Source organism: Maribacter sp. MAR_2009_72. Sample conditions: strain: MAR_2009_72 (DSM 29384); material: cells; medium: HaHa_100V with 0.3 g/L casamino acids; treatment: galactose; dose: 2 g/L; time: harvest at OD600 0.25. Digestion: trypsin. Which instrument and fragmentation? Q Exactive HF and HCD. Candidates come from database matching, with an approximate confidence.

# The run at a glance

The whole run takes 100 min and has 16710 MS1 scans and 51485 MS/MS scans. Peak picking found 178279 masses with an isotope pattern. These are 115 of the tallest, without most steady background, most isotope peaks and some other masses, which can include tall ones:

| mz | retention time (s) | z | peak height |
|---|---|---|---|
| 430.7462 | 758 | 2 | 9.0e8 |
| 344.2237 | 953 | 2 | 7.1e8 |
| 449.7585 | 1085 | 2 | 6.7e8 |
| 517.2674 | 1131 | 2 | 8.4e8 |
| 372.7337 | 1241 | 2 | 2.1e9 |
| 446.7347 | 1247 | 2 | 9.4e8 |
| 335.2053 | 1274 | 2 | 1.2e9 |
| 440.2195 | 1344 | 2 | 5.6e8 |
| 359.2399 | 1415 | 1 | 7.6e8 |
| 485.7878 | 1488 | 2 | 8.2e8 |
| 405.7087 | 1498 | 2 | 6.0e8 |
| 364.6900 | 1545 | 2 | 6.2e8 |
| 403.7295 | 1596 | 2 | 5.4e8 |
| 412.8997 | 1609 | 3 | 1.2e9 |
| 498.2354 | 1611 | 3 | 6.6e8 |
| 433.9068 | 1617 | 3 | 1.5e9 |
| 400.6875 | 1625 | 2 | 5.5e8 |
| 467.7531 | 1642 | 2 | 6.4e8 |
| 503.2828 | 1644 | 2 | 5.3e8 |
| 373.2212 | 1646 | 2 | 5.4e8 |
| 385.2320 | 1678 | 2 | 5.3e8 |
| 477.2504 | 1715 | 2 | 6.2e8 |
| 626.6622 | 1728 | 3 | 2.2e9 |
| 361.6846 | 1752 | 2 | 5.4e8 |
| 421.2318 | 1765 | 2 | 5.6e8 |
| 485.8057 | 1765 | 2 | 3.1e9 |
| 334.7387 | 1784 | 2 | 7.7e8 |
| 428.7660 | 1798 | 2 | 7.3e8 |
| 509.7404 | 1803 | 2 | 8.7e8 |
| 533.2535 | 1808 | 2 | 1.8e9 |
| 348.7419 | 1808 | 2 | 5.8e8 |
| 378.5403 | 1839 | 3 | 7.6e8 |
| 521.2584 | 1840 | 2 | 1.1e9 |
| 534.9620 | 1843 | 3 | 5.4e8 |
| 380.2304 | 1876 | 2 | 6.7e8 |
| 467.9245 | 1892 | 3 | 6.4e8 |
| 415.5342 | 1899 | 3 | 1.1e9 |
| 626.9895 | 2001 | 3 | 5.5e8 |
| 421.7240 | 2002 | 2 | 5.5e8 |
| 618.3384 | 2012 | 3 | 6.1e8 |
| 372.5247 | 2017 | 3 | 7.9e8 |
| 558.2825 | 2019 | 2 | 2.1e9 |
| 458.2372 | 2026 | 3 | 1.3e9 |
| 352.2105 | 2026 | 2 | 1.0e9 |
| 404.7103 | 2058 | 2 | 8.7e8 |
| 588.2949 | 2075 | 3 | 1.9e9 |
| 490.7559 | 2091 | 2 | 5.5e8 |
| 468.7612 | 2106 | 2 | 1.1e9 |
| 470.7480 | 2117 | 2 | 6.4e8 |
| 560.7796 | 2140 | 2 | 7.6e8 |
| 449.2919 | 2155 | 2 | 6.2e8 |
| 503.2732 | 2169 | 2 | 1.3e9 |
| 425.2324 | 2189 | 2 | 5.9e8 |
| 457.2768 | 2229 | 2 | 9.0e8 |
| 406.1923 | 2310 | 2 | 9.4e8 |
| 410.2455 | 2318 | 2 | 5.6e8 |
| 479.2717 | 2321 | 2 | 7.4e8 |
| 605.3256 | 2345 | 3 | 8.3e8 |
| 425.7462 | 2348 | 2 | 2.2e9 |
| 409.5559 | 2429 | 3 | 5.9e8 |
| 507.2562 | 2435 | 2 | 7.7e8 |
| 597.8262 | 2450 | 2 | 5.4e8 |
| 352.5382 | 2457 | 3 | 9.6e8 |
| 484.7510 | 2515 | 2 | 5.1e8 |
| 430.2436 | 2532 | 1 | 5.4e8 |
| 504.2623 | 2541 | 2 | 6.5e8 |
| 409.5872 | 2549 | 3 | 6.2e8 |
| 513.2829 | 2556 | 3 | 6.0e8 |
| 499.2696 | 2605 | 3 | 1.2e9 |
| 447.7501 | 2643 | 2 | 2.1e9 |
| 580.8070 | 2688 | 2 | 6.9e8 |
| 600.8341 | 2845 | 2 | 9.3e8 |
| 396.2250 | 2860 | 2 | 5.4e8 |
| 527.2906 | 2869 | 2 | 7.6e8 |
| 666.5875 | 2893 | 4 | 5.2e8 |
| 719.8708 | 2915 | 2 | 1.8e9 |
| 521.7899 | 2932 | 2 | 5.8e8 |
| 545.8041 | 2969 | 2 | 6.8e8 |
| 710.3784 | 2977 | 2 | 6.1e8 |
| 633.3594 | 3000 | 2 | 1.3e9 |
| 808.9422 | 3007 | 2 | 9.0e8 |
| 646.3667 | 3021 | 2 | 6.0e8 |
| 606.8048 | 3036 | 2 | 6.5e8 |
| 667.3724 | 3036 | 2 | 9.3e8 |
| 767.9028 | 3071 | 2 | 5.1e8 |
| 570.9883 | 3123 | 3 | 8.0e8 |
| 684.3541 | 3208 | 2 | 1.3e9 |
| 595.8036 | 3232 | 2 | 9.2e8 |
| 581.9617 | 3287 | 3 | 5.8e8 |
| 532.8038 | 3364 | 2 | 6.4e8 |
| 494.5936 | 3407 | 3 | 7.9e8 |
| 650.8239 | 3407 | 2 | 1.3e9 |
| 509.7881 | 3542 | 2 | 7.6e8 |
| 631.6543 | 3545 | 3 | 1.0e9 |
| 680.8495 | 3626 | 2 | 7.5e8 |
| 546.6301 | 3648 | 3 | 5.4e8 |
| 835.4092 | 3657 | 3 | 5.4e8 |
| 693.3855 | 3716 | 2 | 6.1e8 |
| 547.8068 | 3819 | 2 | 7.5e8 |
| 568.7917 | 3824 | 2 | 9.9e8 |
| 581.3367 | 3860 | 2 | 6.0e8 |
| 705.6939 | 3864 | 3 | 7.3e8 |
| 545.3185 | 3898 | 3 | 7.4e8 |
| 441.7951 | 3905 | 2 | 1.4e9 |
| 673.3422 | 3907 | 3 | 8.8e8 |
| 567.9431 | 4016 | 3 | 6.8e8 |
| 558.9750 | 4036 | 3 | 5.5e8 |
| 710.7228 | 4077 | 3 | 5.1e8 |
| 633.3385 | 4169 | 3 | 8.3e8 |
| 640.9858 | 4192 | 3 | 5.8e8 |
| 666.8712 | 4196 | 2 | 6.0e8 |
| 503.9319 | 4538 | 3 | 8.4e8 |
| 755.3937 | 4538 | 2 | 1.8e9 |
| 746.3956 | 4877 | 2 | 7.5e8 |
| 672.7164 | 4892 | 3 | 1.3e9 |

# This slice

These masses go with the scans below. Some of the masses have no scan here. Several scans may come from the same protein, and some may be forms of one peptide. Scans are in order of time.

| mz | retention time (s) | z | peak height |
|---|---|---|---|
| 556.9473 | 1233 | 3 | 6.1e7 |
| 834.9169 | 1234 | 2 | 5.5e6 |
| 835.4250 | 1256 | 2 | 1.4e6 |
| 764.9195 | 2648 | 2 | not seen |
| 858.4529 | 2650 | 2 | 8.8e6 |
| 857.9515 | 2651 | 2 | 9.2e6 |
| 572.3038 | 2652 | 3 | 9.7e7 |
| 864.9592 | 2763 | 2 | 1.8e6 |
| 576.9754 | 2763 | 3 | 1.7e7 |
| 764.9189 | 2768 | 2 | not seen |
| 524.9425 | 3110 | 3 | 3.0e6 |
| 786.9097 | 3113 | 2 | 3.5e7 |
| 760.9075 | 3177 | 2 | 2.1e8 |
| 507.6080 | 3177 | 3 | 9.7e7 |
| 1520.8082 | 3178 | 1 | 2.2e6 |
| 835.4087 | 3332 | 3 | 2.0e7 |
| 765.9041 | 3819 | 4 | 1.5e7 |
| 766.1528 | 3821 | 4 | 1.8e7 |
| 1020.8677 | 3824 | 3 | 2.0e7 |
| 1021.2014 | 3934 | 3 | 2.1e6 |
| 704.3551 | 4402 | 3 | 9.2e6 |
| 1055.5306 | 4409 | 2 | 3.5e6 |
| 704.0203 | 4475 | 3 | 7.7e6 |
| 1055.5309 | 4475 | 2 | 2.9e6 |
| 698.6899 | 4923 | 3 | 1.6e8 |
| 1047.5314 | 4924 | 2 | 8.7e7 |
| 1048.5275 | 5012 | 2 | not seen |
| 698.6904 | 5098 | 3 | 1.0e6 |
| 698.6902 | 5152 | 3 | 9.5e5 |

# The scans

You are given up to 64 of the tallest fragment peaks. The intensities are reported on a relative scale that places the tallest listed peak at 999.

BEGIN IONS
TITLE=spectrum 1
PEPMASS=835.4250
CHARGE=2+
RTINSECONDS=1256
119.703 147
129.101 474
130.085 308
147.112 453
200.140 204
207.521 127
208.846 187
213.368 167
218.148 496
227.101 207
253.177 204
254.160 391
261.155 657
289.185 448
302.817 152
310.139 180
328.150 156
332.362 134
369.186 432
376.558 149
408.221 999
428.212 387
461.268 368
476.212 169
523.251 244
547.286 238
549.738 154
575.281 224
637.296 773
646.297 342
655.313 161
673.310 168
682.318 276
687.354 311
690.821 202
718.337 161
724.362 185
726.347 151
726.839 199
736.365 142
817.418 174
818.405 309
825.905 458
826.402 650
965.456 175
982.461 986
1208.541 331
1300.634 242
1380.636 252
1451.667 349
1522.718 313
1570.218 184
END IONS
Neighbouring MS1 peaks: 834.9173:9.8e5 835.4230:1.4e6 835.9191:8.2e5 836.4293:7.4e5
Proposed peptide: RPDAGNINGSPETAAAK picked at isotope +1 (high, 99%)
Fragment ions: [(129.101, "y1-H2O"), (130.085, "y1-NH3"), (147.112, "y1"), (200.140, "y2-H2O"), (218.148, "y2"), (227.101, "int(PE)"), (254.160, "b2"), (289.185, "y3"), (310.139, "int(PET-H2O)"), (328.150, "int(PET)"), (369.186, "b3"), (461.268, "y5"), (646.297, "b13-H2O 2+"), (655.313, "b13 2+"), (682.318, "b14-NH3 2+"), (687.354, "y7"), (690.821, "b14 2+"), (724.362, "b7"), (726.347, "b15 2+"), (825.905, "precursor-H2O 2+"), (826.402, "precursor-NH3 2+"), (982.461, "b10"), (1208.541, "b12"), (1300.634, "y14"), (1380.636, "b14"), (1451.667, "b15"), (1522.718, "b16")]

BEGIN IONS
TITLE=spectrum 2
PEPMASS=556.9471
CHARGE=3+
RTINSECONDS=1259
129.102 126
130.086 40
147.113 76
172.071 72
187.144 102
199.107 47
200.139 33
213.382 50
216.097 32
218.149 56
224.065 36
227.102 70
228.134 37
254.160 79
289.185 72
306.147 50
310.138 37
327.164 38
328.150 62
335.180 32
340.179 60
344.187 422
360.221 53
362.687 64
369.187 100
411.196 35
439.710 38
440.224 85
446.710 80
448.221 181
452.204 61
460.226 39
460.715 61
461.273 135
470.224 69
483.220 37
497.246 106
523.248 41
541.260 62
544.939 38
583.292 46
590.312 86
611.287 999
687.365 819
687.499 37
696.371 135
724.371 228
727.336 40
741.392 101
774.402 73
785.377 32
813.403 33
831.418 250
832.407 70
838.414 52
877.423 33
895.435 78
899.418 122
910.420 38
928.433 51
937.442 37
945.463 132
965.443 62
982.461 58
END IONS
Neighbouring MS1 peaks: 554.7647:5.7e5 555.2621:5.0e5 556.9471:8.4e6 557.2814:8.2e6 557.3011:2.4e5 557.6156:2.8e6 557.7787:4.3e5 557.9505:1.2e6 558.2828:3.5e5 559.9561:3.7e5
Proposed peptide: RPDAGNINGSPETAAAK (high, 99%)
Fragment ions: [(129.102, "y1-H2O"), (130.086, "y1-NH3"), (147.113, "y1"), (172.071, "int(GN)"), (199.107, "int(PE-CO)"), (200.139, "y2-H2O"), (218.149, "y2"), (227.102, "int(PE)"), (228.134, "int(NI)"), (254.160, "b2"), (289.185, "y3"), (306.147, "b6 2+"), (310.138, "int(PET-H2O)"), (328.150, "int(PET)"), (335.180, "y7-H2O 2+"), (344.187, "y7 2+"), (360.221, "y4"), (362.687, "b7 2+"), (369.187, "b3"), (411.196, "b8-NH3 2+"), (439.710, "b9-NH3 2+"), (440.224, "b4"), (448.221, "b9 2+"), (461.273, "y5"), (470.224, "int(PETAA)"), (483.220, "b10-NH3 2+"), (497.246, "b5"), (541.260, "int(PETAAA)"), (583.292, "a6"), (590.312, "y6"), (611.287, "b6"), (687.365, "y7"), (696.371, "a7"), (724.371, "b7"), (774.402, "y8"), (813.403, "y9-H2O"), (831.418, "y9"), (838.414, "b8"), (877.423, "b9-H2O"), (895.435, "b9"), (928.433, "y10-NH3"), (945.463, "y10"), (965.443, "b10-NH3"), (982.461, "b10")]

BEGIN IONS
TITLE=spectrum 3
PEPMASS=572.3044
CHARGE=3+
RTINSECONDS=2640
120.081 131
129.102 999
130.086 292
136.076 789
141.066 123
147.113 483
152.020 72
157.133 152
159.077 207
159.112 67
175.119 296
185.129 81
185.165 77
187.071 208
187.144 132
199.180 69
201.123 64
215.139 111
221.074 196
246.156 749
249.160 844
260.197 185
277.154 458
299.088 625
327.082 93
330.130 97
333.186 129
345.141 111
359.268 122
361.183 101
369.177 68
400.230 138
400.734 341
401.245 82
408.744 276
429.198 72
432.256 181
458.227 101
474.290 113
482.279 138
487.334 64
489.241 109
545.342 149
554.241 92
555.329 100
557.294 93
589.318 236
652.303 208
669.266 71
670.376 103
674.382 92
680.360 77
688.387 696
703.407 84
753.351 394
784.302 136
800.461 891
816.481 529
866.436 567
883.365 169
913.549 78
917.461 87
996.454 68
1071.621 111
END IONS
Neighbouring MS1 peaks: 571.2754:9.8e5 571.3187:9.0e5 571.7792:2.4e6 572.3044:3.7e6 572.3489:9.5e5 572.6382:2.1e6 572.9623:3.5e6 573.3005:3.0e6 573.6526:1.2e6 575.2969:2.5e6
Proposed peptide: GETGADISAIPTDAIKR (high, 99%)
Fragment ions: [(159.077, "a2"), (175.119, "y1"), (187.071, "b2"), (345.141, "b4"), (400.734, "y7 2+"), (487.334, "y4"), (703.407, "y6"), (800.461, "y7"), (913.549, "y8"), (1071.621, "y10")]
Probably co-isolated: AILESNATNEELVSAR [z=3] - b2 185.129, y2 246.156, y3 333.186, y4 432.256, y5 545.342, y6 674.382

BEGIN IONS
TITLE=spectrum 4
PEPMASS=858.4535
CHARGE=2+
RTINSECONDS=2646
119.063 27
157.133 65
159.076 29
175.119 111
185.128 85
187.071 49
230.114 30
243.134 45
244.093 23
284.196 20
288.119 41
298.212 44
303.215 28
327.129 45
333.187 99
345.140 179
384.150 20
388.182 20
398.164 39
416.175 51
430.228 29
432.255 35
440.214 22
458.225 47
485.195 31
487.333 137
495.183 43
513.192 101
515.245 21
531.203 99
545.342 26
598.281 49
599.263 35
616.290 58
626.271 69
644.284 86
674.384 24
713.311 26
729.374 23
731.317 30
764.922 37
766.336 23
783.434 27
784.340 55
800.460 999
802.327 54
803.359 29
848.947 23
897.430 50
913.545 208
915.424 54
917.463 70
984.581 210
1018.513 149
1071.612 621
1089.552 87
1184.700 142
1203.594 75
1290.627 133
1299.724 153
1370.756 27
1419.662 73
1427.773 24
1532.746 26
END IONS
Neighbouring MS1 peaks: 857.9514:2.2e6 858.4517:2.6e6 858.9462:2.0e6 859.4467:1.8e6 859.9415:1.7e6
Proposed peptide: GETGADISAIPTDAIKR picked at isotope +1 (high, 99%)
Fragment ions: [(157.133, "int(AI-CO)"), (159.076, "a2"), (175.119, "y1"), (185.128, "int(AI)"), (187.071, "b2"), (230.114, "int(TGA)"), (244.093, "int(GAD)"), (288.119, "b3"), (303.215, "y2"), (327.129, "b4-H2O"), (345.140, "b4"), (388.182, "a5"), (398.164, "b5-H2O"), (416.175, "b5"), (487.333, "y4"), (513.192, "b6-H2O"), (531.203, "b6"), (616.290, "a7"), (626.271, "b7-H2O"), (644.284, "b7"), (713.311, "b8-H2O"), (731.317, "b8"), (764.922, "y15 2+"), (783.434, "y7-NH3"), (784.340, "b9-H2O"), (800.460, "y7"), (848.947, "precursor-H2O 2+"), (897.430, "b10-H2O"), (913.545, "y8"), (984.581, "y9"), (1071.612, "y10"), (1184.700, "y11"), (1299.724, "y12"), (1370.756, "y13"), (1427.773, "y14")]

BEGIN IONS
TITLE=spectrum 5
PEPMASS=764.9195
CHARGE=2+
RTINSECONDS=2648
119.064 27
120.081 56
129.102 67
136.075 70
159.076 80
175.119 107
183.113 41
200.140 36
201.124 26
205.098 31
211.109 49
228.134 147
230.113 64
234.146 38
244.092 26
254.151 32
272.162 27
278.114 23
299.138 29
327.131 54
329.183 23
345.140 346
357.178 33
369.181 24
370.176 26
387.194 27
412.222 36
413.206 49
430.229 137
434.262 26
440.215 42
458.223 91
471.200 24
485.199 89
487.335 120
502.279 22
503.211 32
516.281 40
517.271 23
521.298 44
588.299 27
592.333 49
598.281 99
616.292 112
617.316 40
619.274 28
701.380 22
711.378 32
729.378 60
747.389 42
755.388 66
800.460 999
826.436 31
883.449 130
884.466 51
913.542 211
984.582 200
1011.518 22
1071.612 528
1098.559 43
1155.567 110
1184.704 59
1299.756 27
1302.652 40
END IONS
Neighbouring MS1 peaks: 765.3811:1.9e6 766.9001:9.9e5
Against scan 3, this peptide measures about 186.07 Da lighter. Shared peaks include that scan's y1, y4, y7, y8 and y10. Shifted by that mass: scan 3's b4 to 159.076 (b2 here).
Proposed peptide: TGADISAIPTDAIKR (high, 99%)
Fragment ions: [(159.076, "b2"), (175.119, "y1"), (183.113, "int(IS-H2O)"), (201.124, "int(IS)"), (230.113, "b3"), (244.092, "int(GAD)"), (254.151, "int(ISA-H2O)"), (272.162, "int(ISA)"), (327.131, "b4-H2O"), (345.140, "b4"), (357.178, "int(GADI)"), (430.229, "a5"), (440.215, "b5-H2O"), (458.223, "b5"), (487.335, "y4"), (588.299, "a7"), (598.281, "b7-H2O"), (616.292, "b7"), (701.380, "a8"), (729.378, "b8"), (800.460, "y7"), (826.436, "b9"), (913.542, "y8"), (984.582, "y9"), (1071.612, "y10"), (1184.704, "y11")]

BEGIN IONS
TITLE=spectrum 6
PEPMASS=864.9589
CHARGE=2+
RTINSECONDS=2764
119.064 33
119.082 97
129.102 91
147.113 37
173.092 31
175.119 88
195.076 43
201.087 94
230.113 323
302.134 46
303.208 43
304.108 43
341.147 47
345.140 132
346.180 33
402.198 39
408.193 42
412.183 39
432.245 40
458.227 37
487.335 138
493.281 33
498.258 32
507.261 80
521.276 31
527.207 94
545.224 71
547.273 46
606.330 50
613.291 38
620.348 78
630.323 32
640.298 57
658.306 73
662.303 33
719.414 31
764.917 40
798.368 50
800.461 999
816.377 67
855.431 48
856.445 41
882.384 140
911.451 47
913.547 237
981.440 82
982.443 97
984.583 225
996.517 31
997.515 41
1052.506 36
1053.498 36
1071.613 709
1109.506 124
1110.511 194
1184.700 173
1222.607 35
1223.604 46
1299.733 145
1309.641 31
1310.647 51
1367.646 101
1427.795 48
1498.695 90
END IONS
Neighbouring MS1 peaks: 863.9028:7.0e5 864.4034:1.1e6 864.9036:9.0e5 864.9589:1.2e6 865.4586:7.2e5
Against scan 3, the neutral mass is about 14.01 Da heavier. Recurring here: that scan's y1, y4, y7, y8 and y10. Moved by the same mass: that scan's b2 to 201.087.
Proposed peptide: GE(+14.02)TGADISAIPTDAIKR (fairly high, 90%)
Fragment ions: [(173.092, "a2"), (175.119, "y1"), (201.087, "b2"), (230.113, "int(TGA)"), (302.134, "b3"), (303.208, "y2"), (341.147, "b4-H2O"), (345.140, "int(TGAD)"), (412.183, "b5-H2O"), (487.335, "y4"), (498.258, "int(PTDAI)"), (527.207, "b6-H2O"), (545.224, "b6"), (640.298, "b7-H2O"), (658.306, "b7"), (764.917, "y15 2+"), (798.368, "b9-H2O"), (800.461, "y7"), (816.377, "b9"), (856.445, "precursor-NH3 2+"), (911.451, "b10-H2O"), (913.547, "y8"), (984.583, "y9"), (1071.613, "y10"), (1184.700, "y11"), (1299.733, "y12"), (1427.795, "y14")]

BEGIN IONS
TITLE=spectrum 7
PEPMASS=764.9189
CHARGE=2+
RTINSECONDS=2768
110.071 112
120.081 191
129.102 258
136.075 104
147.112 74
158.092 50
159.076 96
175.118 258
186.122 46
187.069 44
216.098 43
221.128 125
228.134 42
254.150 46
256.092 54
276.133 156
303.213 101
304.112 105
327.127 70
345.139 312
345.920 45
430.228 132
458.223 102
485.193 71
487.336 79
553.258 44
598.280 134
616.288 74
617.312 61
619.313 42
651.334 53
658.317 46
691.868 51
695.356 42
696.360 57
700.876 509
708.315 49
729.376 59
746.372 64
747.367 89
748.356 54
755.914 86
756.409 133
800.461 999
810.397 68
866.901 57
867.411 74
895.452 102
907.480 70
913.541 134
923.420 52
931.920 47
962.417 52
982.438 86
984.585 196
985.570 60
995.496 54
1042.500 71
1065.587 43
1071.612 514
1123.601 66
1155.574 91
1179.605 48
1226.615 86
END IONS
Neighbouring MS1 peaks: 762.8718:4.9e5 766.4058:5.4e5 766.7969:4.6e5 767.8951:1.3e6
The same precursor as scan 5, but 2 min later. The peaks in common include that scan's b7, b8, y1, y4, y7, y8, y9 and y10.
Proposed peptide: TGADISAIPTDAIKR (high, 99%)
Fragment ions: [(158.092, "y1-NH3"), (159.076, "b2"), (175.118, "y1"), (187.069, "int(AD)"), (303.213, "y2"), (327.127, "b4-H2O"), (345.139, "b4"), (430.228, "a5"), (458.223, "b5"), (487.336, "y4"), (598.280, "b7-H2O"), (616.288, "b7"), (729.376, "b8"), (755.914, "precursor-H2O 2+"), (756.409, "precursor-NH3 2+"), (800.461, "y7"), (913.541, "y8"), (984.585, "y9"), (1042.500, "b11"), (1071.612, "y10"), (1226.615, "b13")]

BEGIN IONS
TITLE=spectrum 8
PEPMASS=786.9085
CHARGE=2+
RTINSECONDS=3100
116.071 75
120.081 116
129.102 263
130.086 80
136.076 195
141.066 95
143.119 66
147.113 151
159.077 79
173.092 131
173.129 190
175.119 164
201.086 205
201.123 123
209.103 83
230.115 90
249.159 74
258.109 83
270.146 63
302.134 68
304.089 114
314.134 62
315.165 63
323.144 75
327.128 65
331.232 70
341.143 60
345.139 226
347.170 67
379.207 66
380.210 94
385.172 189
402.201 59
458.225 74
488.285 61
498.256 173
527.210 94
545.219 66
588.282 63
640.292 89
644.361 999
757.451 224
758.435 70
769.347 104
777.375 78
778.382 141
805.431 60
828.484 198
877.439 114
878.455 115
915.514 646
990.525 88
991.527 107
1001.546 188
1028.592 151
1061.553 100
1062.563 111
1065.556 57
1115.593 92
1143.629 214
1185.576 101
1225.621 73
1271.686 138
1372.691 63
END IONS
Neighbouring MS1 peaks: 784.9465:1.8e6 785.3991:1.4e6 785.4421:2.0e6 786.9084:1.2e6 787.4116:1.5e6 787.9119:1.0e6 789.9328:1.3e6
Compared with scan 6, the neutral mass is about 156.10 Da lighter. Recurring here: scan 6's b2, b3 and b6. Moved by the same mass: that scan's y2 to 147.113 (y1 here), y4 to 331.232 (y3 here), y7 to 644.361 (y6 here), y8 to 757.451 (y7 here), y9 to 828.484 (y8 here).
Proposed peptide: GE(+14.02)TGADISAIPTDAIK (fairly high, 90%)
Fragment ions: [(129.102, "y1-H2O"), (130.086, "y1-NH3"), (141.066, "int(TG-H2O)"), (147.113, "y1"), (159.077, "int(TG)"), (173.092, "a2"), (173.129, "int(IS-CO)"), (201.086, "b2"), (201.123, "int(IS)"), (230.115, "int(TGA)"), (302.134, "b3"), (314.134, "int(PTD)"), (331.232, "y3"), (341.143, "b4-H2O"), (345.139, "int(TGAD)"), (385.172, "int(PTDA)"), (498.256, "int(PTDAI)"), (527.210, "b6-H2O"), (545.219, "b6"), (640.292, "b7-H2O"), (644.361, "y6"), (757.451, "y7"), (828.484, "y8"), (915.514, "y9"), (1028.592, "y10"), (1143.629, "y11"), (1271.686, "y13")]

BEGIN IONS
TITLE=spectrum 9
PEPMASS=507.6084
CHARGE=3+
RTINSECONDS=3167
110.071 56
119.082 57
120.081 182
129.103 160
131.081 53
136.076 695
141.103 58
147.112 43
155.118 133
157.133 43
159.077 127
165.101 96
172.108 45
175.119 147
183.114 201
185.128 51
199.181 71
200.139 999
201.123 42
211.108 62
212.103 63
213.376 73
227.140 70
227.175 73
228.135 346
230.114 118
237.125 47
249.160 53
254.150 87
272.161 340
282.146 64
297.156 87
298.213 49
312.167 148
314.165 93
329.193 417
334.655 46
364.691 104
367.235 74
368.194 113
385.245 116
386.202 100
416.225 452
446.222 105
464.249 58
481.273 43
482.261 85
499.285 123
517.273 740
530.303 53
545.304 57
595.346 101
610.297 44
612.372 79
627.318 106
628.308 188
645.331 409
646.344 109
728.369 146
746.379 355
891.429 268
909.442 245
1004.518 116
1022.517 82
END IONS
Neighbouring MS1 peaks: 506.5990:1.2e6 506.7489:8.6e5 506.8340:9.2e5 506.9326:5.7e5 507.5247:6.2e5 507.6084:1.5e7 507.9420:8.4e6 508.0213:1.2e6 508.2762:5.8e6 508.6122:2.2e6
Proposed peptide: NLSALLYTQTSPGR (high, 99%)
Fragment ions: [(131.081, "int(SA-CO)"), (136.076, "Y immonium"), (157.133, "int(AL-CO)"), (159.077, "int(SA)"), (165.101, "y3 2+"), (175.119, "y1"), (183.114, "int(LS-H2O)"), (185.128, "int(AL)"), (199.181, "int(LL-CO)"), (200.139, "a2"), (201.123, "int(LS)"), (211.108, "b2-NH3"), (212.103, "int(TQ-H2O)"), (227.175, "int(LL)"), (228.135, "b2"), (230.114, "int(TQ)"), (254.150, "int(LSA-H2O)"), (272.161, "int(LSA)"), (297.156, "b3-H2O"), (298.213, "int(ALL)"), (312.167, "y3-NH3"), (314.165, "y6-H2O 2+"), (329.193, "y3"), (364.691, "y7-H2O 2+"), (368.194, "b4-H2O"), (385.245, "int(LSAL)"), (386.202, "b4"), (416.225, "y4"), (446.222, "y8-H2O 2+"), (481.273, "b5-H2O"), (482.261, "b5-NH3"), (499.285, "b5"), (517.273, "y5"), (595.346, "b6-NH3"), (612.372, "b6"), (627.318, "y6-H2O"), (628.308, "y6-NH3"), (645.331, "y6"), (728.369, "y7-H2O"), (746.379, "y7"), (891.429, "y8-H2O"), (909.442, "y8"), (1004.518, "y9-H2O"), (1022.517, "y9")]

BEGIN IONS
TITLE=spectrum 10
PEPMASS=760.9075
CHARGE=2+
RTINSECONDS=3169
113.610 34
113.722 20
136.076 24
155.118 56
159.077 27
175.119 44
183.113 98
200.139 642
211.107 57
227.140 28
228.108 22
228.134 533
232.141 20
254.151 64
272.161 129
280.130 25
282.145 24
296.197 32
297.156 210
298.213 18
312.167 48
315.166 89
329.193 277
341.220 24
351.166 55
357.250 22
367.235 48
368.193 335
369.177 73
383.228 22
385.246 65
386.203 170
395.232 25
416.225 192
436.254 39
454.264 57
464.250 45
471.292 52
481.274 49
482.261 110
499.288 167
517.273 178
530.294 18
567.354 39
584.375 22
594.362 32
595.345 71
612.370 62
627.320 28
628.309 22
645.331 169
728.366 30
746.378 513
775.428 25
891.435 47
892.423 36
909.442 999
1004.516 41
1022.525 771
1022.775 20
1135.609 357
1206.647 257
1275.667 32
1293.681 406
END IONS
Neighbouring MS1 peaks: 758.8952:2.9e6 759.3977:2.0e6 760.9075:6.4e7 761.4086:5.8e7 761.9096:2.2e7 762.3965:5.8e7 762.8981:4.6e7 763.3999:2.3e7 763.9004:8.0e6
Same neutral mass as scan 9, in a different charge state and at about the same time. Shared peaks include that scan's y1, y3, y4, y5, y6, y7, y8 and y9.
Proposed peptide: NLSALLYTQTSPGR (high, 99%)
Fragment ions: [(136.076, "Y immonium"), (159.077, "int(SA)"), (175.119, "y1"), (200.139, "a2"), (211.107, "b2-NH3"), (228.134, "b2"), (232.141, "y2"), (254.151, "int(LSA-H2O)"), (272.161, "int(LSA)"), (297.156, "b3-H2O"), (298.213, "int(ALL)"), (312.167, "y3-NH3"), (315.166, "b3"), (329.193, "y3"), (368.193, "b4-H2O"), (369.177, "b4-NH3"), (385.246, "int(LSAL)"), (386.203, "b4"), (416.225, "y4"), (471.292, "a5"), (481.274, "b5-H2O"), (482.261, "b5-NH3"), (499.288, "b5"), (517.273, "y5"), (584.375, "a6"), (594.362, "b6-H2O"), (595.345, "b6-NH3"), (612.370, "b6"), (627.320, "y6-H2O"), (628.309, "y6-NH3"), (645.331, "y6"), (728.366, "y7-H2O"), (746.378, "y7"), (775.428, "b7"), (891.435, "y8-H2O"), (892.423, "y8-NH3"), (909.442, "y8"), (1004.516, "y9-H2O"), (1022.525, "y9"), (1135.609, "y10"), (1206.647, "y11"), (1275.667, "y12-H2O"), (1293.681, "y12")]

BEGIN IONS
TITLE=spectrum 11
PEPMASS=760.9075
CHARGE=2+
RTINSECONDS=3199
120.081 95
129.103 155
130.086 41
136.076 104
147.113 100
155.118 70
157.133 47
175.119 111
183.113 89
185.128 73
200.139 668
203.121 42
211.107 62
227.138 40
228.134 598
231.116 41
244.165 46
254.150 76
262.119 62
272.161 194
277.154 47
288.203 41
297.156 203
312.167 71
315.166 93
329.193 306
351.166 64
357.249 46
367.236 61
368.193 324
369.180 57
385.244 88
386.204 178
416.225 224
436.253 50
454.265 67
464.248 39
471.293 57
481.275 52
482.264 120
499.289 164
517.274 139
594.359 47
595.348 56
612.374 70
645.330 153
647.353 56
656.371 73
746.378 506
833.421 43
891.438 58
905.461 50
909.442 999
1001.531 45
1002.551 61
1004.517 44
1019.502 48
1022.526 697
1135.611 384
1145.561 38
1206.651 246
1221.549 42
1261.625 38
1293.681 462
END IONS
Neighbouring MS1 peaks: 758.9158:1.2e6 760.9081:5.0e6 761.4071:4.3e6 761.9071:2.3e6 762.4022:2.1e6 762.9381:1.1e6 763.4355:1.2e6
Same precursor as scan 10. Recurring here: scan 10's y5, y6, y7, y8, y9, y10, y11 and y12.
Proposed peptide: NLSALLYTQTSPGR (high, 99%)
Fragment ions: [(136.076, "Y immonium"), (157.133, "int(AL-CO)"), (175.119, "y1"), (185.128, "int(AL)"), (200.139, "a2"), (211.107, "b2-NH3"), (228.134, "b2"), (254.150, "int(LSA-H2O)"), (272.161, "int(LSA)"), (277.154, "int(LY)"), (297.156, "b3-H2O"), (312.167, "y3-NH3"), (315.166, "b3"), (329.193, "y3"), (368.193, "b4-H2O"), (369.180, "b4-NH3"), (385.244, "int(LSAL)"), (386.204, "b4"), (416.225, "y4"), (471.293, "a5"), (481.275, "b5-H2O"), (482.264, "b5-NH3"), (499.289, "b5"), (517.274, "y5"), (594.359, "b6-H2O"), (595.348, "b6-NH3"), (612.374, "b6"), (645.330, "y6"), (647.353, "y12 2+"), (746.378, "y7"), (891.438, "y8-H2O"), (909.442, "y8"), (1004.517, "y9-H2O"), (1022.526, "y9"), (1135.611, "y10"), (1206.651, "y11"), (1293.681, "y12")]

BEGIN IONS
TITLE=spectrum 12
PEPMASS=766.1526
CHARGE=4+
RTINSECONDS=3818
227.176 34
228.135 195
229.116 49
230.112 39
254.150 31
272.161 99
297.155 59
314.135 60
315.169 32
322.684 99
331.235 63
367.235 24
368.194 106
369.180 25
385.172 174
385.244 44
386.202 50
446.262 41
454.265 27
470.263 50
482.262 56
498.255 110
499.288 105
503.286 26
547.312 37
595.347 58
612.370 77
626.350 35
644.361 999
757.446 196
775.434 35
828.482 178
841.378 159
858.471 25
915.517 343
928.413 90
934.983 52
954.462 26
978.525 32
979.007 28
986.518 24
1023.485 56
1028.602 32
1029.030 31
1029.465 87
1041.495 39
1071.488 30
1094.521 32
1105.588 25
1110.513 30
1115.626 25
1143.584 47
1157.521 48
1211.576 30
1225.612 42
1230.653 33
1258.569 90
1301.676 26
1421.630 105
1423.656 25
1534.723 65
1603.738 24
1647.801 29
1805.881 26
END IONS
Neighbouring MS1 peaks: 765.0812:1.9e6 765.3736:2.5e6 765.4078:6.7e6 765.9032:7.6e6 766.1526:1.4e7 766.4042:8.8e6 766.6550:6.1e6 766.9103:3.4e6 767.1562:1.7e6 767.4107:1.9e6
Proposed peptide: NLSALLYTQTSPGRGETGADISAIPTDAIK picked at isotope +1 (high, 99%)
Fragment ions: [(227.176, "int(LL)"), (228.135, "b2"), (229.116, "int(DI)"), (230.112, "int(TQ)"), (254.150, "int(LSA-H2O)"), (272.161, "int(LSA)"), (297.155, "b3-H2O"), (314.135, "int(PTD)"), (315.169, "b3"), (322.684, "y6 2+"), (331.235, "y3"), (368.194, "b4-H2O"), (369.180, "b4-NH3"), (385.172, "int(PTDA)"), (385.244, "int(LSAL)"), (386.202, "b4"), (446.262, "y4"), (482.262, "b5-NH3"), (498.255, "int(PTDAI)"), (499.288, "b5"), (547.312, "y5"), (595.347, "b6-NH3"), (612.370, "b6"), (626.350, "y6-H2O"), (644.361, "y6"), (757.446, "y7"), (775.434, "b7"), (828.482, "y8"), (858.471, "b8-H2O"), (915.517, "y9"), (934.983, "y19 2+"), (1028.602, "y10"), (1029.030, "y21 2+"), (1105.588, "b10"), (1143.584, "y23 2+")]

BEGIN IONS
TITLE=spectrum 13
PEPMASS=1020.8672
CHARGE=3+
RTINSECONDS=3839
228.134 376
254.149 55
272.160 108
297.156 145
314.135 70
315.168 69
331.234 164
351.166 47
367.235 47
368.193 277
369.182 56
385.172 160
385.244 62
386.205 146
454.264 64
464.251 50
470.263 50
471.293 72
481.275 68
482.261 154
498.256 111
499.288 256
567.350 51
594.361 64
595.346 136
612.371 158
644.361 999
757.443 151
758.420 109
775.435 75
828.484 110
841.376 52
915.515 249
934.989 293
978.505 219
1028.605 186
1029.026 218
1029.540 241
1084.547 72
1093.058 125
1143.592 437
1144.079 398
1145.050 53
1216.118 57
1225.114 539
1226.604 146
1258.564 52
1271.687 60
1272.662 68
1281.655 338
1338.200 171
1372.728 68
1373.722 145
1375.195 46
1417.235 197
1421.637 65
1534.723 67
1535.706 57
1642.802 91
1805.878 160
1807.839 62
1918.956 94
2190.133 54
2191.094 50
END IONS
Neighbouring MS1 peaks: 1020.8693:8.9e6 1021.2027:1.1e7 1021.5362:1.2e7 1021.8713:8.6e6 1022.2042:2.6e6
Relative to scan 9, this peptide measures about 1539.78 Da heavier. Recurring here: scan 9's b2, b4, b5 and b6. Shifted by that mass, divided by the ion's charge: scan 9's y3 2+ to 934.989 (y19 2+ here).
Proposed peptide: NLSALLYTQTSPGRGETGADISAIPTDAIK (high, 99%)
Fragment ions: [(228.134, "b2"), (254.149, "int(LSA-H2O)"), (272.160, "int(LSA)"), (297.156, "b3-H2O"), (314.135, "int(PTD)"), (315.168, "b3"), (331.234, "y3"), (368.193, "b4-H2O"), (385.172, "int(PTDA)"), (385.244, "int(LSAL)"), (386.205, "b4"), (471.293, "a5"), (481.275, "b5-H2O"), (482.261, "b5-NH3"), (498.256, "int(PTDAI)"), (499.288, "b5"), (594.361, "b6-H2O"), (595.346, "b6-NH3"), (612.371, "b6"), (644.361, "y6"), (757.443, "y7"), (775.435, "b7"), (828.484, "y8"), (915.515, "y9"), (934.989, "y19 2+"), (978.505, "y20 2+"), (1028.605, "y10"), (1029.026, "y21 2+"), (1084.547, "y22-NH3 2+"), (1093.058, "y22 2+"), (1143.592, "y23 2+"), (1216.118, "y24-H2O 2+"), (1225.114, "y24 2+"), (1271.687, "y13"), (1281.655, "y25 2+"), (1338.200, "y26 2+"), (1372.728, "y14"), (1373.722, "y27 2+"), (1417.235, "y28 2+")]

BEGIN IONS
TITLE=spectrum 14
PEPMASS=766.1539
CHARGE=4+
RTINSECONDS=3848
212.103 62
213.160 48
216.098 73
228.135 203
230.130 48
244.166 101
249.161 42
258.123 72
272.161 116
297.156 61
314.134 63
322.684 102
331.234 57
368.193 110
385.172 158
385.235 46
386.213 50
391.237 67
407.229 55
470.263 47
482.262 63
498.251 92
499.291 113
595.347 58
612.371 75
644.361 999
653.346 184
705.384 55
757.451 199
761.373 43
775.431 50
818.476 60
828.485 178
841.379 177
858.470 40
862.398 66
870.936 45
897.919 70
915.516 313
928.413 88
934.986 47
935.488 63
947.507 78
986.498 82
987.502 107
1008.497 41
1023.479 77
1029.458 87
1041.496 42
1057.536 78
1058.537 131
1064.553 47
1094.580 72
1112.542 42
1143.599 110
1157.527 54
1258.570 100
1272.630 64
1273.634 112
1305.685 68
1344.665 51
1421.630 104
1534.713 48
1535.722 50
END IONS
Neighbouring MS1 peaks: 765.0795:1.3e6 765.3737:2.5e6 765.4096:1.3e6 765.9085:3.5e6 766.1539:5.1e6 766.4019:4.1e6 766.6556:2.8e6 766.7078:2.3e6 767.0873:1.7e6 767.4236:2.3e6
Proposed peptide: NLSALLYTQTSPGRGETGADISAIPTDAIK picked at isotope +1 (fairly high, 90%)
Fragment ions: [(228.135, "b2"), (272.161, "int(LSA)"), (297.156, "b3-H2O"), (314.134, "int(PTD)"), (322.684, "y6 2+"), (331.234, "y3"), (368.193, "b4-H2O"), (385.172, "int(PTDA)"), (482.262, "b5-NH3"), (499.291, "b5"), (595.347, "b6-NH3"), (612.371, "b6"), (644.361, "y6"), (757.451, "y7"), (775.431, "b7"), (828.485, "y8"), (858.470, "b8-H2O"), (915.516, "y9"), (934.986, "y19 2+"), (935.488, "y19 2+ M+1"), (1008.497, "b20-NH3 2+")]

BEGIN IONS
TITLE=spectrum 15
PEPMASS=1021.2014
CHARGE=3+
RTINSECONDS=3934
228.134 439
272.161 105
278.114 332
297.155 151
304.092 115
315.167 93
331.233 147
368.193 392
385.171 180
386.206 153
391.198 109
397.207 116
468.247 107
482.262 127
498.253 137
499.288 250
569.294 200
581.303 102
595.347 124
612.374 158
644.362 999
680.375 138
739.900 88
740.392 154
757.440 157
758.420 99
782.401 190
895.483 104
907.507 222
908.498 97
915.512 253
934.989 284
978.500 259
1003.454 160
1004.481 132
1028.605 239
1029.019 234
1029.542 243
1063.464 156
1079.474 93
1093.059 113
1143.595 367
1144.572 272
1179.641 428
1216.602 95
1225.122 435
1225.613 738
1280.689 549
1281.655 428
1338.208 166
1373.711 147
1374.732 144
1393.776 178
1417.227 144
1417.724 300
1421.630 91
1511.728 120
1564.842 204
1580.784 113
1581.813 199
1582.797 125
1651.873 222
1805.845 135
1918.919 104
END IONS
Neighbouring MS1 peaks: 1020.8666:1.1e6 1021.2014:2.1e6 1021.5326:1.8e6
Proposed peptide: NLSALLYTQTSPGRGETGADISAIPTDAIK picked at isotope +1 (high, 99%)
Fragment ions: [(228.134, "b2"), (272.161, "int(LSA)"), (297.155, "b3-H2O"), (315.167, "b3"), (331.233, "y3"), (368.193, "b4-H2O"), (385.171, "int(PTDA)"), (386.206, "b4"), (482.262, "b5-NH3"), (498.253, "int(PTDAI)"), (499.288, "b5"), (595.347, "b6-NH3"), (612.374, "b6"), (644.362, "y6"), (757.440, "y7"), (758.420, "b7-NH3"), (915.512, "y9"), (934.989, "y19 2+"), (978.500, "y20 2+"), (1028.605, "y10"), (1029.019, "y21 2+"), (1093.059, "y22 2+"), (1143.595, "y23 2+"), (1216.602, "y24-NH3 2+"), (1225.122, "y24 2+"), (1281.655, "y25 2+"), (1338.208, "y26 2+"), (1373.711, "y27 2+"), (1417.227, "y28 2+"), (1417.724, "y28 2+ M+1")]

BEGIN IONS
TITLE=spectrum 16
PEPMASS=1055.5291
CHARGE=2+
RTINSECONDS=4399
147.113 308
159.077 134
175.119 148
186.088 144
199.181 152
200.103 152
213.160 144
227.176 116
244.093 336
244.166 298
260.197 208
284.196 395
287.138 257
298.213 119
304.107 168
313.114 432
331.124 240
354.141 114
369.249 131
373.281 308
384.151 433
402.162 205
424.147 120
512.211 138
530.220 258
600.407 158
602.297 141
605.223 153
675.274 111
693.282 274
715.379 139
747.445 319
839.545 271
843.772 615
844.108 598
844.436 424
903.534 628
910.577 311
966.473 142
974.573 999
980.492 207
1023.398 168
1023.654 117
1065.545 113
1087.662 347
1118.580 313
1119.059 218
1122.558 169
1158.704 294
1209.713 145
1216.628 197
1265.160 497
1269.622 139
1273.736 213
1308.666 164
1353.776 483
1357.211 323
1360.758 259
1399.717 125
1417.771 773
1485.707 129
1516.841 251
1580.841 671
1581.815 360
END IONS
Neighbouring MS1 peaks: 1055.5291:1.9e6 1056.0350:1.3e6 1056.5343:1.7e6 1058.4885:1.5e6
Proposed peptide: DGASAQYGSDAIAGVM(+15.99)NIILK (high, 99%)
Fragment ions: [(147.113, "y1"), (159.077, "int(AS)"), (199.181, "int(II-CO)"), (200.103, "int(AQ)"), (227.176, "int(II)"), (244.093, "b3"), (260.197, "y2"), (287.138, "int(SAQ)"), (313.114, "b4-H2O"), (331.124, "b4"), (373.281, "y3"), (384.151, "b5-H2O"), (402.162, "b5"), (512.211, "b6-H2O"), (530.220, "b6"), (600.407, "y5"), (675.274, "b7-H2O"), (693.282, "b7"), (747.445, "y6"), (903.534, "y8"), (910.577, "y9-CH4SO"), (974.573, "y9"), (1023.398, "b11"), (1023.654, "y10-CH4SO"), (1087.662, "y10"), (1158.704, "y11"), (1273.736, "y12"), (1353.776, "y14-CH4SO"), (1360.758, "y13"), (1417.771, "y14"), (1516.841, "y15-CH4SO"), (1580.841, "y15")]

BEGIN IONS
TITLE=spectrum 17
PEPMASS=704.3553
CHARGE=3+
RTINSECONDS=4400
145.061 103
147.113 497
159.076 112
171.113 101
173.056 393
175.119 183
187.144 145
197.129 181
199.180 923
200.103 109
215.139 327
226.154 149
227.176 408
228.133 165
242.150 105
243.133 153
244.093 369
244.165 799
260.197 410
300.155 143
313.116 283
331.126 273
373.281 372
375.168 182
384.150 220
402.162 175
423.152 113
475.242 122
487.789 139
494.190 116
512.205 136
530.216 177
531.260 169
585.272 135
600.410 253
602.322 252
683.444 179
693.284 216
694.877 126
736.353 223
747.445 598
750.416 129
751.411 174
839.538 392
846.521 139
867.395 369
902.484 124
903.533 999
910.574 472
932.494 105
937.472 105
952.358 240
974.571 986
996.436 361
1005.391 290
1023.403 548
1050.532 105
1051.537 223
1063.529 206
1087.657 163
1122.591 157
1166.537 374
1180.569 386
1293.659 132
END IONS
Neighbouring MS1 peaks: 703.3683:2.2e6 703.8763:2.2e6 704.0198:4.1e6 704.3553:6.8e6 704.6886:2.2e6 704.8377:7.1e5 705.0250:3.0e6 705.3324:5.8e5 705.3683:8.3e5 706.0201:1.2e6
Proposed peptide: DGASAQYGSDAIAGVM(+15.99)NIILK picked at isotope +1 (high, 99%)
Fragment ions: [(145.061, "a2"), (147.113, "y1"), (159.076, "int(AS)"), (173.056, "b2"), (187.144, "y3 2+"), (199.180, "int(II-CO)"), (200.103, "int(AQ)"), (227.176, "int(II)"), (228.133, "int(NI)"), (242.150, "int(IAG)"), (244.093, "b3"), (260.197, "y2"), (300.155, "int(DAI)"), (313.116, "b4-H2O"), (331.126, "b4"), (373.281, "y3"), (375.168, "int(M(+15.99)NI)"), (384.150, "b5-H2O"), (402.162, "b5"), (423.152, "int(YGSD)"), (487.789, "y9 2+"), (512.205, "b6-H2O"), (530.216, "b6"), (600.410, "y5"), (683.444, "y6-CH4SO"), (693.284, "b7"), (747.445, "y6"), (839.538, "y8-CH4SO"), (903.533, "y8"), (910.574, "y9-CH4SO"), (952.358, "b10"), (974.571, "y9"), (1005.391, "b11-H2O"), (1023.403, "b11"), (1087.657, "y10")]

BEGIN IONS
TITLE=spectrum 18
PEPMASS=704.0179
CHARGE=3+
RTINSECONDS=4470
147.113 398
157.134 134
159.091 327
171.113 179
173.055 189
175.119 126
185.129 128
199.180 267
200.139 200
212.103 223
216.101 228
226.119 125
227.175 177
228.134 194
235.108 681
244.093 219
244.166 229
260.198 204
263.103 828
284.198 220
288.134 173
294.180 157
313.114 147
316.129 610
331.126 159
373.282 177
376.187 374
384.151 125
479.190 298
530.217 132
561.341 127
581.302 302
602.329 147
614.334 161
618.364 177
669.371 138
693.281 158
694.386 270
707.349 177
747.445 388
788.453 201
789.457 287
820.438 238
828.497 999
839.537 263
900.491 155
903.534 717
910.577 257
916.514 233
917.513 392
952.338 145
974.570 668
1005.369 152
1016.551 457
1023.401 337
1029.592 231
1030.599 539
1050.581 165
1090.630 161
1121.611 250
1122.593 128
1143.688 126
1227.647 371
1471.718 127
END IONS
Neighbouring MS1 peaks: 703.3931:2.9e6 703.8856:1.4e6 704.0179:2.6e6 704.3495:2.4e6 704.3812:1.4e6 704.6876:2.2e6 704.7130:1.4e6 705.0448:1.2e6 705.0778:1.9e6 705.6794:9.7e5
The same neutral mass as scan 16, in a different charge state. The peaks in common include that scan's b7, b11, y1, y2, y3, y6, y8 and y9.
Proposed peptide: DGASAQYGSDAIAGVM(+15.99)NIILK (high, 99%)
Fragment ions: [(147.113, "y1"), (173.055, "b2"), (216.101, "a3"), (228.134, "int(AGV)"), (244.093, "b3"), (260.198, "y2"), (313.114, "b4-H2O"), (331.126, "b4"), (373.282, "y3"), (384.151, "b5-H2O"), (530.217, "b6"), (693.281, "b7"), (747.445, "y6"), (839.537, "y8-CH4SO"), (903.534, "y8"), (910.577, "y9-CH4SO"), (974.570, "y9"), (1023.401, "b11")]
Probably co-isolated: GLLATAIEDPNPVLFFEHK [z=3] - b2 171.113, b3 284.198, y5 707.349, y6 820.438, y8 1016.551, y10 1227.647, y12 1471.718

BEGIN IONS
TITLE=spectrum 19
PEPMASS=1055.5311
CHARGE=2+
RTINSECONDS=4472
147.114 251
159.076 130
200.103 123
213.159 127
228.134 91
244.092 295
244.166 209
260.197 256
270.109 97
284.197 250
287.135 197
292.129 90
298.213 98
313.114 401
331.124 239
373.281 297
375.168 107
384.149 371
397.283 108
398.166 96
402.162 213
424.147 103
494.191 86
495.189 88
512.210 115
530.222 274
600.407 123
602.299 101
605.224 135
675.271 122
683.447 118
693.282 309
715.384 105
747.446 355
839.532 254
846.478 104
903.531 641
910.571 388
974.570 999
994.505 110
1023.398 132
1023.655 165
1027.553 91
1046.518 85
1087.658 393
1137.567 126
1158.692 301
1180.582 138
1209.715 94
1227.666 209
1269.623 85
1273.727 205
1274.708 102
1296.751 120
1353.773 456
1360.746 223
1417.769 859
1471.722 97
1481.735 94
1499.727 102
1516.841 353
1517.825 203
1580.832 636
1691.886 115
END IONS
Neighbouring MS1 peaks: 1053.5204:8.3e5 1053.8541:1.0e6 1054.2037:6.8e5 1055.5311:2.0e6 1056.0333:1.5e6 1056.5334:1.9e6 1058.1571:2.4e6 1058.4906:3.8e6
Same precursor as scan 16. Recurring here: that scan's y8, y9, y10, y11, y12, y13, y14 and y15.
Proposed peptide: DGASAQYGSDAIAGVM(+15.99)NIILK (high, 99%)
Fragment ions: [(147.114, "y1"), (159.076, "int(AS)"), (200.103, "int(AQ)"), (228.134, "int(NI)"), (244.092, "b3"), (260.197, "y2"), (287.135, "int(SAQ)"), (292.129, "int(QY)"), (313.114, "b4-H2O"), (331.124, "b4"), (373.281, "y3"), (375.168, "int(M(+15.99)NI)"), (384.149, "b5-H2O"), (402.162, "b5"), (512.210, "b6-H2O"), (530.222, "b6"), (600.407, "y5"), (675.271, "b7-H2O"), (683.447, "y6-CH4SO"), (693.282, "b7"), (747.446, "y6"), (839.532, "y8-CH4SO"), (903.531, "y8"), (910.571, "y9-CH4SO"), (974.570, "y9"), (1023.398, "b11"), (1023.655, "y10-CH4SO"), (1046.518, "precursor-H2O 2+"), (1087.658, "y10"), (1158.692, "y11"), (1209.715, "y12-CH4SO"), (1273.727, "y12"), (1296.751, "y13-CH4SO"), (1353.773, "y14-CH4SO"), (1360.746, "y13"), (1417.769, "y14"), (1516.841, "y15-CH4SO"), (1580.832, "y15"), (1691.886, "y16-NH3")]

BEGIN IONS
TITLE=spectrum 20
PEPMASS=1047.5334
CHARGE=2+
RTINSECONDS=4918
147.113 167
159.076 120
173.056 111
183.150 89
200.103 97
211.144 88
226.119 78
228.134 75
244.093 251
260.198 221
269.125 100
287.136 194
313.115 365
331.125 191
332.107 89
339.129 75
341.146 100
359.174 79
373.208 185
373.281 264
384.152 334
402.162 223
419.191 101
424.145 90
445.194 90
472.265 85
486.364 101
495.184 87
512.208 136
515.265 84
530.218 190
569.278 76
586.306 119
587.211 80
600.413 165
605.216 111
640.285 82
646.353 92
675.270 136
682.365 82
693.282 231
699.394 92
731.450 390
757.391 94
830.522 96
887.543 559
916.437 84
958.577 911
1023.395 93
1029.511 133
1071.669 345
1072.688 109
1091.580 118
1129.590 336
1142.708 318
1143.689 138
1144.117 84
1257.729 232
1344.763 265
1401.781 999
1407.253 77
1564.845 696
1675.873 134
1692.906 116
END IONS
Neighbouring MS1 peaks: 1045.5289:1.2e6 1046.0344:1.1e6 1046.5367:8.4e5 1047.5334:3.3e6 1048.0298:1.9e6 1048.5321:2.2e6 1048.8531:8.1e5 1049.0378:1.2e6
Relative to scan 18, this peptide measures about 15.98 Da lighter. The peaks in common include scan 18's b3, b4, b6, b7, b11, y1, y2 and y3. Moved by the same mass: that scan's y6 to 731.450, y8 to 887.543, y9 to 958.577.
Proposed peptide: DGASAQYGSDAIAGVMNIILK (high, 99%)
Fragment ions: [(147.113, "y1"), (159.076, "int(AS)"), (173.056, "b2"), (200.103, "int(AQ)"), (228.134, "int(NI)"), (244.093, "b3"), (260.198, "y2"), (269.125, "int(SAQ-H2O)"), (287.136, "int(SAQ)"), (313.115, "b4-H2O"), (331.125, "b4"), (359.174, "int(MNI)"), (373.281, "y3"), (384.152, "b5-H2O"), (402.162, "b5"), (486.364, "y4"), (512.208, "b6-H2O"), (530.218, "b6"), (600.413, "y5"), (675.270, "b7-H2O"), (693.282, "b7"), (731.450, "y6"), (830.522, "y7"), (887.543, "y8"), (958.577, "y9"), (1023.395, "b11"), (1071.669, "y10"), (1142.708, "y11"), (1257.729, "y12"), (1344.763, "y13"), (1401.781, "y14"), (1564.845, "y15"), (1675.873, "y16-NH3"), (1692.906, "y16")]

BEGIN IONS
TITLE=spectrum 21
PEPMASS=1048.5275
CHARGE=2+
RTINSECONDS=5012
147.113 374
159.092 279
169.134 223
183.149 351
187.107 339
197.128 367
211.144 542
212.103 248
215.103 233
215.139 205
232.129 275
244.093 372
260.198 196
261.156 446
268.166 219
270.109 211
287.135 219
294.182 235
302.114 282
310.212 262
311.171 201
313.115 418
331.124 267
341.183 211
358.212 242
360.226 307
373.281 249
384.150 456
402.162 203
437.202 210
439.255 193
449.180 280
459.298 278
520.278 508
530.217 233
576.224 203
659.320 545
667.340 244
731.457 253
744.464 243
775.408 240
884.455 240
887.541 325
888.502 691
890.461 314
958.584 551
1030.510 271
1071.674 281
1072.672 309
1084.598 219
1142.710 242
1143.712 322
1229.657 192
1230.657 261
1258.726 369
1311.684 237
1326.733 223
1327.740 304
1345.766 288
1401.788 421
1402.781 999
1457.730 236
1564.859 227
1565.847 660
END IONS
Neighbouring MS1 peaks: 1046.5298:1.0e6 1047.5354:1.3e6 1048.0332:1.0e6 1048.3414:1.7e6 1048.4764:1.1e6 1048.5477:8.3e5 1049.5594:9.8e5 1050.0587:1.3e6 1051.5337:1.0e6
Proposed peptide: DGASAQYGSDAIAGVMNIILK picked at isotope +2 (fairly high, 95%)
Fragment ions: [(147.113, "y1"), (244.093, "b3"), (260.198, "y2"), (287.135, "int(SAQ)"), (313.115, "b4-H2O"), (331.124, "b4"), (373.281, "y3"), (384.150, "b5-H2O"), (402.162, "b5"), (530.217, "b6"), (731.457, "y6"), (887.541, "y8"), (958.584, "y9"), (1071.674, "y10"), (1072.672, "y10 M+1"), (1142.710, "y11"), (1143.712, "y11 M+1"), (1326.733, "y13-H2O"), (1327.740, "y13-NH3"), (1401.788, "y14"), (1402.781, "y14 M+1"), (1564.859, "y15")]

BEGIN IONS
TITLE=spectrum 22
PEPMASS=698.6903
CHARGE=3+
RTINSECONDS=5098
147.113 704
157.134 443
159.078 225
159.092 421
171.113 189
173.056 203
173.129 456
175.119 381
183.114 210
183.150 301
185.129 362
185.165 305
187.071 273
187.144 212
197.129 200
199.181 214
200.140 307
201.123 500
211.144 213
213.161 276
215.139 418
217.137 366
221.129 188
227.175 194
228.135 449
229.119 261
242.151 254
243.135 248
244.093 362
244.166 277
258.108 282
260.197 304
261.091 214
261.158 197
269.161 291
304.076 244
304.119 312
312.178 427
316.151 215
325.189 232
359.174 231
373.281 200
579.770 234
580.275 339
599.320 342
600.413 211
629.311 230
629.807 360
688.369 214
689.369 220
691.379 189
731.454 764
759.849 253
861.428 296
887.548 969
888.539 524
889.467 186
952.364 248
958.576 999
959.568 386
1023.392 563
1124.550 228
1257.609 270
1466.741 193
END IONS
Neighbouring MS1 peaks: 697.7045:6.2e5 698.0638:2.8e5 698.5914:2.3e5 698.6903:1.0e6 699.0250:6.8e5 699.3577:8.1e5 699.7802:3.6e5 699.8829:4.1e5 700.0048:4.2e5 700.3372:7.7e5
The same neutral mass as scan 20, at another charge, but 3 min later. The peaks in common include that scan's b2, b3, y1, y2, y3, y5, y6 and y9.
Proposed peptide: DGASAQYGSDAIAGVMNIILK (high, 99%)
Fragment ions: [(147.113, "y1"), (173.056, "b2"), (187.144, "y3 2+"), (228.135, "int(AGV)"), (242.151, "int(IAG)"), (244.093, "b3"), (260.197, "y2"), (359.174, "int(MNI)"), (373.281, "y3"), (600.413, "y5"), (731.454, "y6"), (952.364, "b10"), (958.576, "y9")]

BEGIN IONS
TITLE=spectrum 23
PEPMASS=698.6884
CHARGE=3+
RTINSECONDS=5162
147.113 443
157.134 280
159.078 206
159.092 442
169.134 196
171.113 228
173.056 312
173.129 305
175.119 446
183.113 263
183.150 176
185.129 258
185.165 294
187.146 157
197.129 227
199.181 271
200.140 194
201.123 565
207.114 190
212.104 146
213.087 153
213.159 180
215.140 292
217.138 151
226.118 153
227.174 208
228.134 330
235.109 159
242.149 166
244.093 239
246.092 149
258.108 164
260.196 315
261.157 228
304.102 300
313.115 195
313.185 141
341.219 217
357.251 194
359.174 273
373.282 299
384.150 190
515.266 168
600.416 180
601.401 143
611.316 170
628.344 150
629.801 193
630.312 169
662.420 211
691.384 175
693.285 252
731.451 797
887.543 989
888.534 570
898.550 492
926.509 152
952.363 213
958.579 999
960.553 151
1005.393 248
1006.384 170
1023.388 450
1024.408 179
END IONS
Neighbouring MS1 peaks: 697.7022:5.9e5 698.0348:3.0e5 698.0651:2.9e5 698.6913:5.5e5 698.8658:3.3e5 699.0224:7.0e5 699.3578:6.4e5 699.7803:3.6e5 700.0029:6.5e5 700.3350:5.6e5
The same precursor as scan 22. The peaks in common include scan 22's b10, y1, y2, y3, y3 2+, y5, y6 and y9.
Proposed peptide: DGASAQYGSDAIAGVMNIILK (high, 99%)
Fragment ions: [(147.113, "y1"), (173.056, "b2"), (187.146, "y3 2+"), (228.134, "int(AGV)"), (242.149, "int(IAG)"), (244.093, "b3"), (260.196, "y2"), (313.115, "b4-H2O"), (313.185, "int(AIAG)"), (341.219, "int(NII)"), (359.174, "int(MNI)"), (373.282, "y3"), (384.150, "b5-H2O"), (600.416, "y5"), (693.285, "b7"), (731.451, "y6"), (887.543, "y8"), (952.363, "b10"), (958.579, "y9"), (1005.393, "b11-H2O"), (1006.384, "b11-NH3"), (1023.388, "b11")]

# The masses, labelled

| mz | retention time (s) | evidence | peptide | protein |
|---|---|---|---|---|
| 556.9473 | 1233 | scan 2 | RPDAGNINGSPETAAAK | Iron complex outermembrane recepter protein (A0ABY0UEB9) |
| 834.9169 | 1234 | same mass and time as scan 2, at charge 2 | RPDAGNINGSPETAAAK | Iron complex outermembrane recepter protein (A0ABY0UEB9) |
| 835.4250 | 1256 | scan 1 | RPDAGNINGSPETAAAK picked at isotope +1 | Iron complex outermembrane recepter protein (A0ABY0UEB9) |
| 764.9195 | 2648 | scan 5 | TGADISAIPTDAIKR | Iron complex outermembrane recepter protein (A0ABY0UEB9) |
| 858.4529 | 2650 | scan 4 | GETGADISAIPTDAIKR picked at isotope +1 | Iron complex outermembrane recepter protein (A0ABY0UEB9) |
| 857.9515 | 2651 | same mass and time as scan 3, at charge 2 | GETGADISAIPTDAIKR | Iron complex outermembrane recepter protein (A0ABY0UEB9) |
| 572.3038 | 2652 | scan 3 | GETGADISAIPTDAIKR | Iron complex outermembrane recepter protein (A0ABY0UEB9) |
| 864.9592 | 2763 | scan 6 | GE(+14.02)TGADISAIPTDAIKR | Iron complex outermembrane recepter protein (A0ABY0UEB9) |
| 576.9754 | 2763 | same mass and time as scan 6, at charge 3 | GE(+14.02)TGADISAIPTDAIKR | Iron complex outermembrane recepter protein (A0ABY0UEB9) |
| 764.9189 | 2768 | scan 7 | TGADISAIPTDAIKR | Iron complex outermembrane recepter protein (A0ABY0UEB9) |
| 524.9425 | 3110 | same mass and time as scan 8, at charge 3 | GE(+14.02)TGADISAIPTDAIK | Iron complex outermembrane recepter protein (A0ABY0UEB9) |
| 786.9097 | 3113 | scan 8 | GE(+14.02)TGADISAIPTDAIK | Iron complex outermembrane recepter protein (A0ABY0UEB9) |
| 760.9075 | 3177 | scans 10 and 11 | NLSALLYTQTSPGR | Iron complex outermembrane recepter protein (A0ABY0UEB9) |
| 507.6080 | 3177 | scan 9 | NLSALLYTQTSPGR | Iron complex outermembrane recepter protein (A0ABY0UEB9) |
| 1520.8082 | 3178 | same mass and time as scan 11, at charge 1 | NLSALLYTQTSPGR | Iron complex outermembrane recepter protein (A0ABY0UEB9) |
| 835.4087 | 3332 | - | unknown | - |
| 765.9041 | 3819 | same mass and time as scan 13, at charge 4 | NLSALLYTQTSPGRGETGADISAIPTDAIK | Iron complex outermembrane recepter protein (A0ABY0UEB9) |
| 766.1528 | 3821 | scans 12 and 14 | NLSALLYTQTSPGRGETGADISAIPTDAIK picked at isotope +1 | Iron complex outermembrane recepter protein (A0ABY0UEB9) |
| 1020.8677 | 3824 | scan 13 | NLSALLYTQTSPGRGETGADISAIPTDAIK | Iron complex outermembrane recepter protein (A0ABY0UEB9) |
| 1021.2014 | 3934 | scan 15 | NLSALLYTQTSPGRGETGADISAIPTDAIK picked at isotope +1 | Iron complex outermembrane recepter protein (A0ABY0UEB9) |
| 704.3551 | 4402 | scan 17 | DGASAQYGSDAIAGVM(+15.99)NIILK picked at isotope +1 | Iron complex outermembrane recepter protein (A0ABY0UEB9) |
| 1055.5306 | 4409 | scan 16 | DGASAQYGSDAIAGVM(+15.99)NIILK | Iron complex outermembrane recepter protein (A0ABY0UEB9) |
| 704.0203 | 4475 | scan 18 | DGASAQYGSDAIAGVM(+15.99)NIILK | Iron complex outermembrane recepter protein (A0ABY0UEB9) |
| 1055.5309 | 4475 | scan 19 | DGASAQYGSDAIAGVM(+15.99)NIILK | Iron complex outermembrane recepter protein (A0ABY0UEB9) |
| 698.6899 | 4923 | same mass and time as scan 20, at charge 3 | DGASAQYGSDAIAGVMNIILK | Iron complex outermembrane recepter protein (A0ABY0UEB9) |
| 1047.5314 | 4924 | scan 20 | DGASAQYGSDAIAGVMNIILK | Iron complex outermembrane recepter protein (A0ABY0UEB9) |
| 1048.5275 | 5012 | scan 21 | DGASAQYGSDAIAGVMNIILK picked at isotope +2 | Iron complex outermembrane recepter protein (A0ABY0UEB9) |
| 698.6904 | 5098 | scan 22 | DGASAQYGSDAIAGVMNIILK | Iron complex outermembrane recepter protein (A0ABY0UEB9) |
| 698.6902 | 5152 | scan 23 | DGASAQYGSDAIAGVMNIILK | Iron complex outermembrane recepter protein (A0ABY0UEB9) |

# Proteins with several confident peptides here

- Scans 1, 2, 3, 4, 5, 6, 7, 8, 9, 10, 11, 12, 13, 14, 15, 16, 17, 18, 19, 20, 21, 22 and 23: 7 peptides of Iron complex outermembrane recepter protein (SAMN05192545_1577, A0ABY0UEB9, Maribacter dokdonensis). These scans cover residues 289-319, 325-345 and 426-442 of its 1039 residues.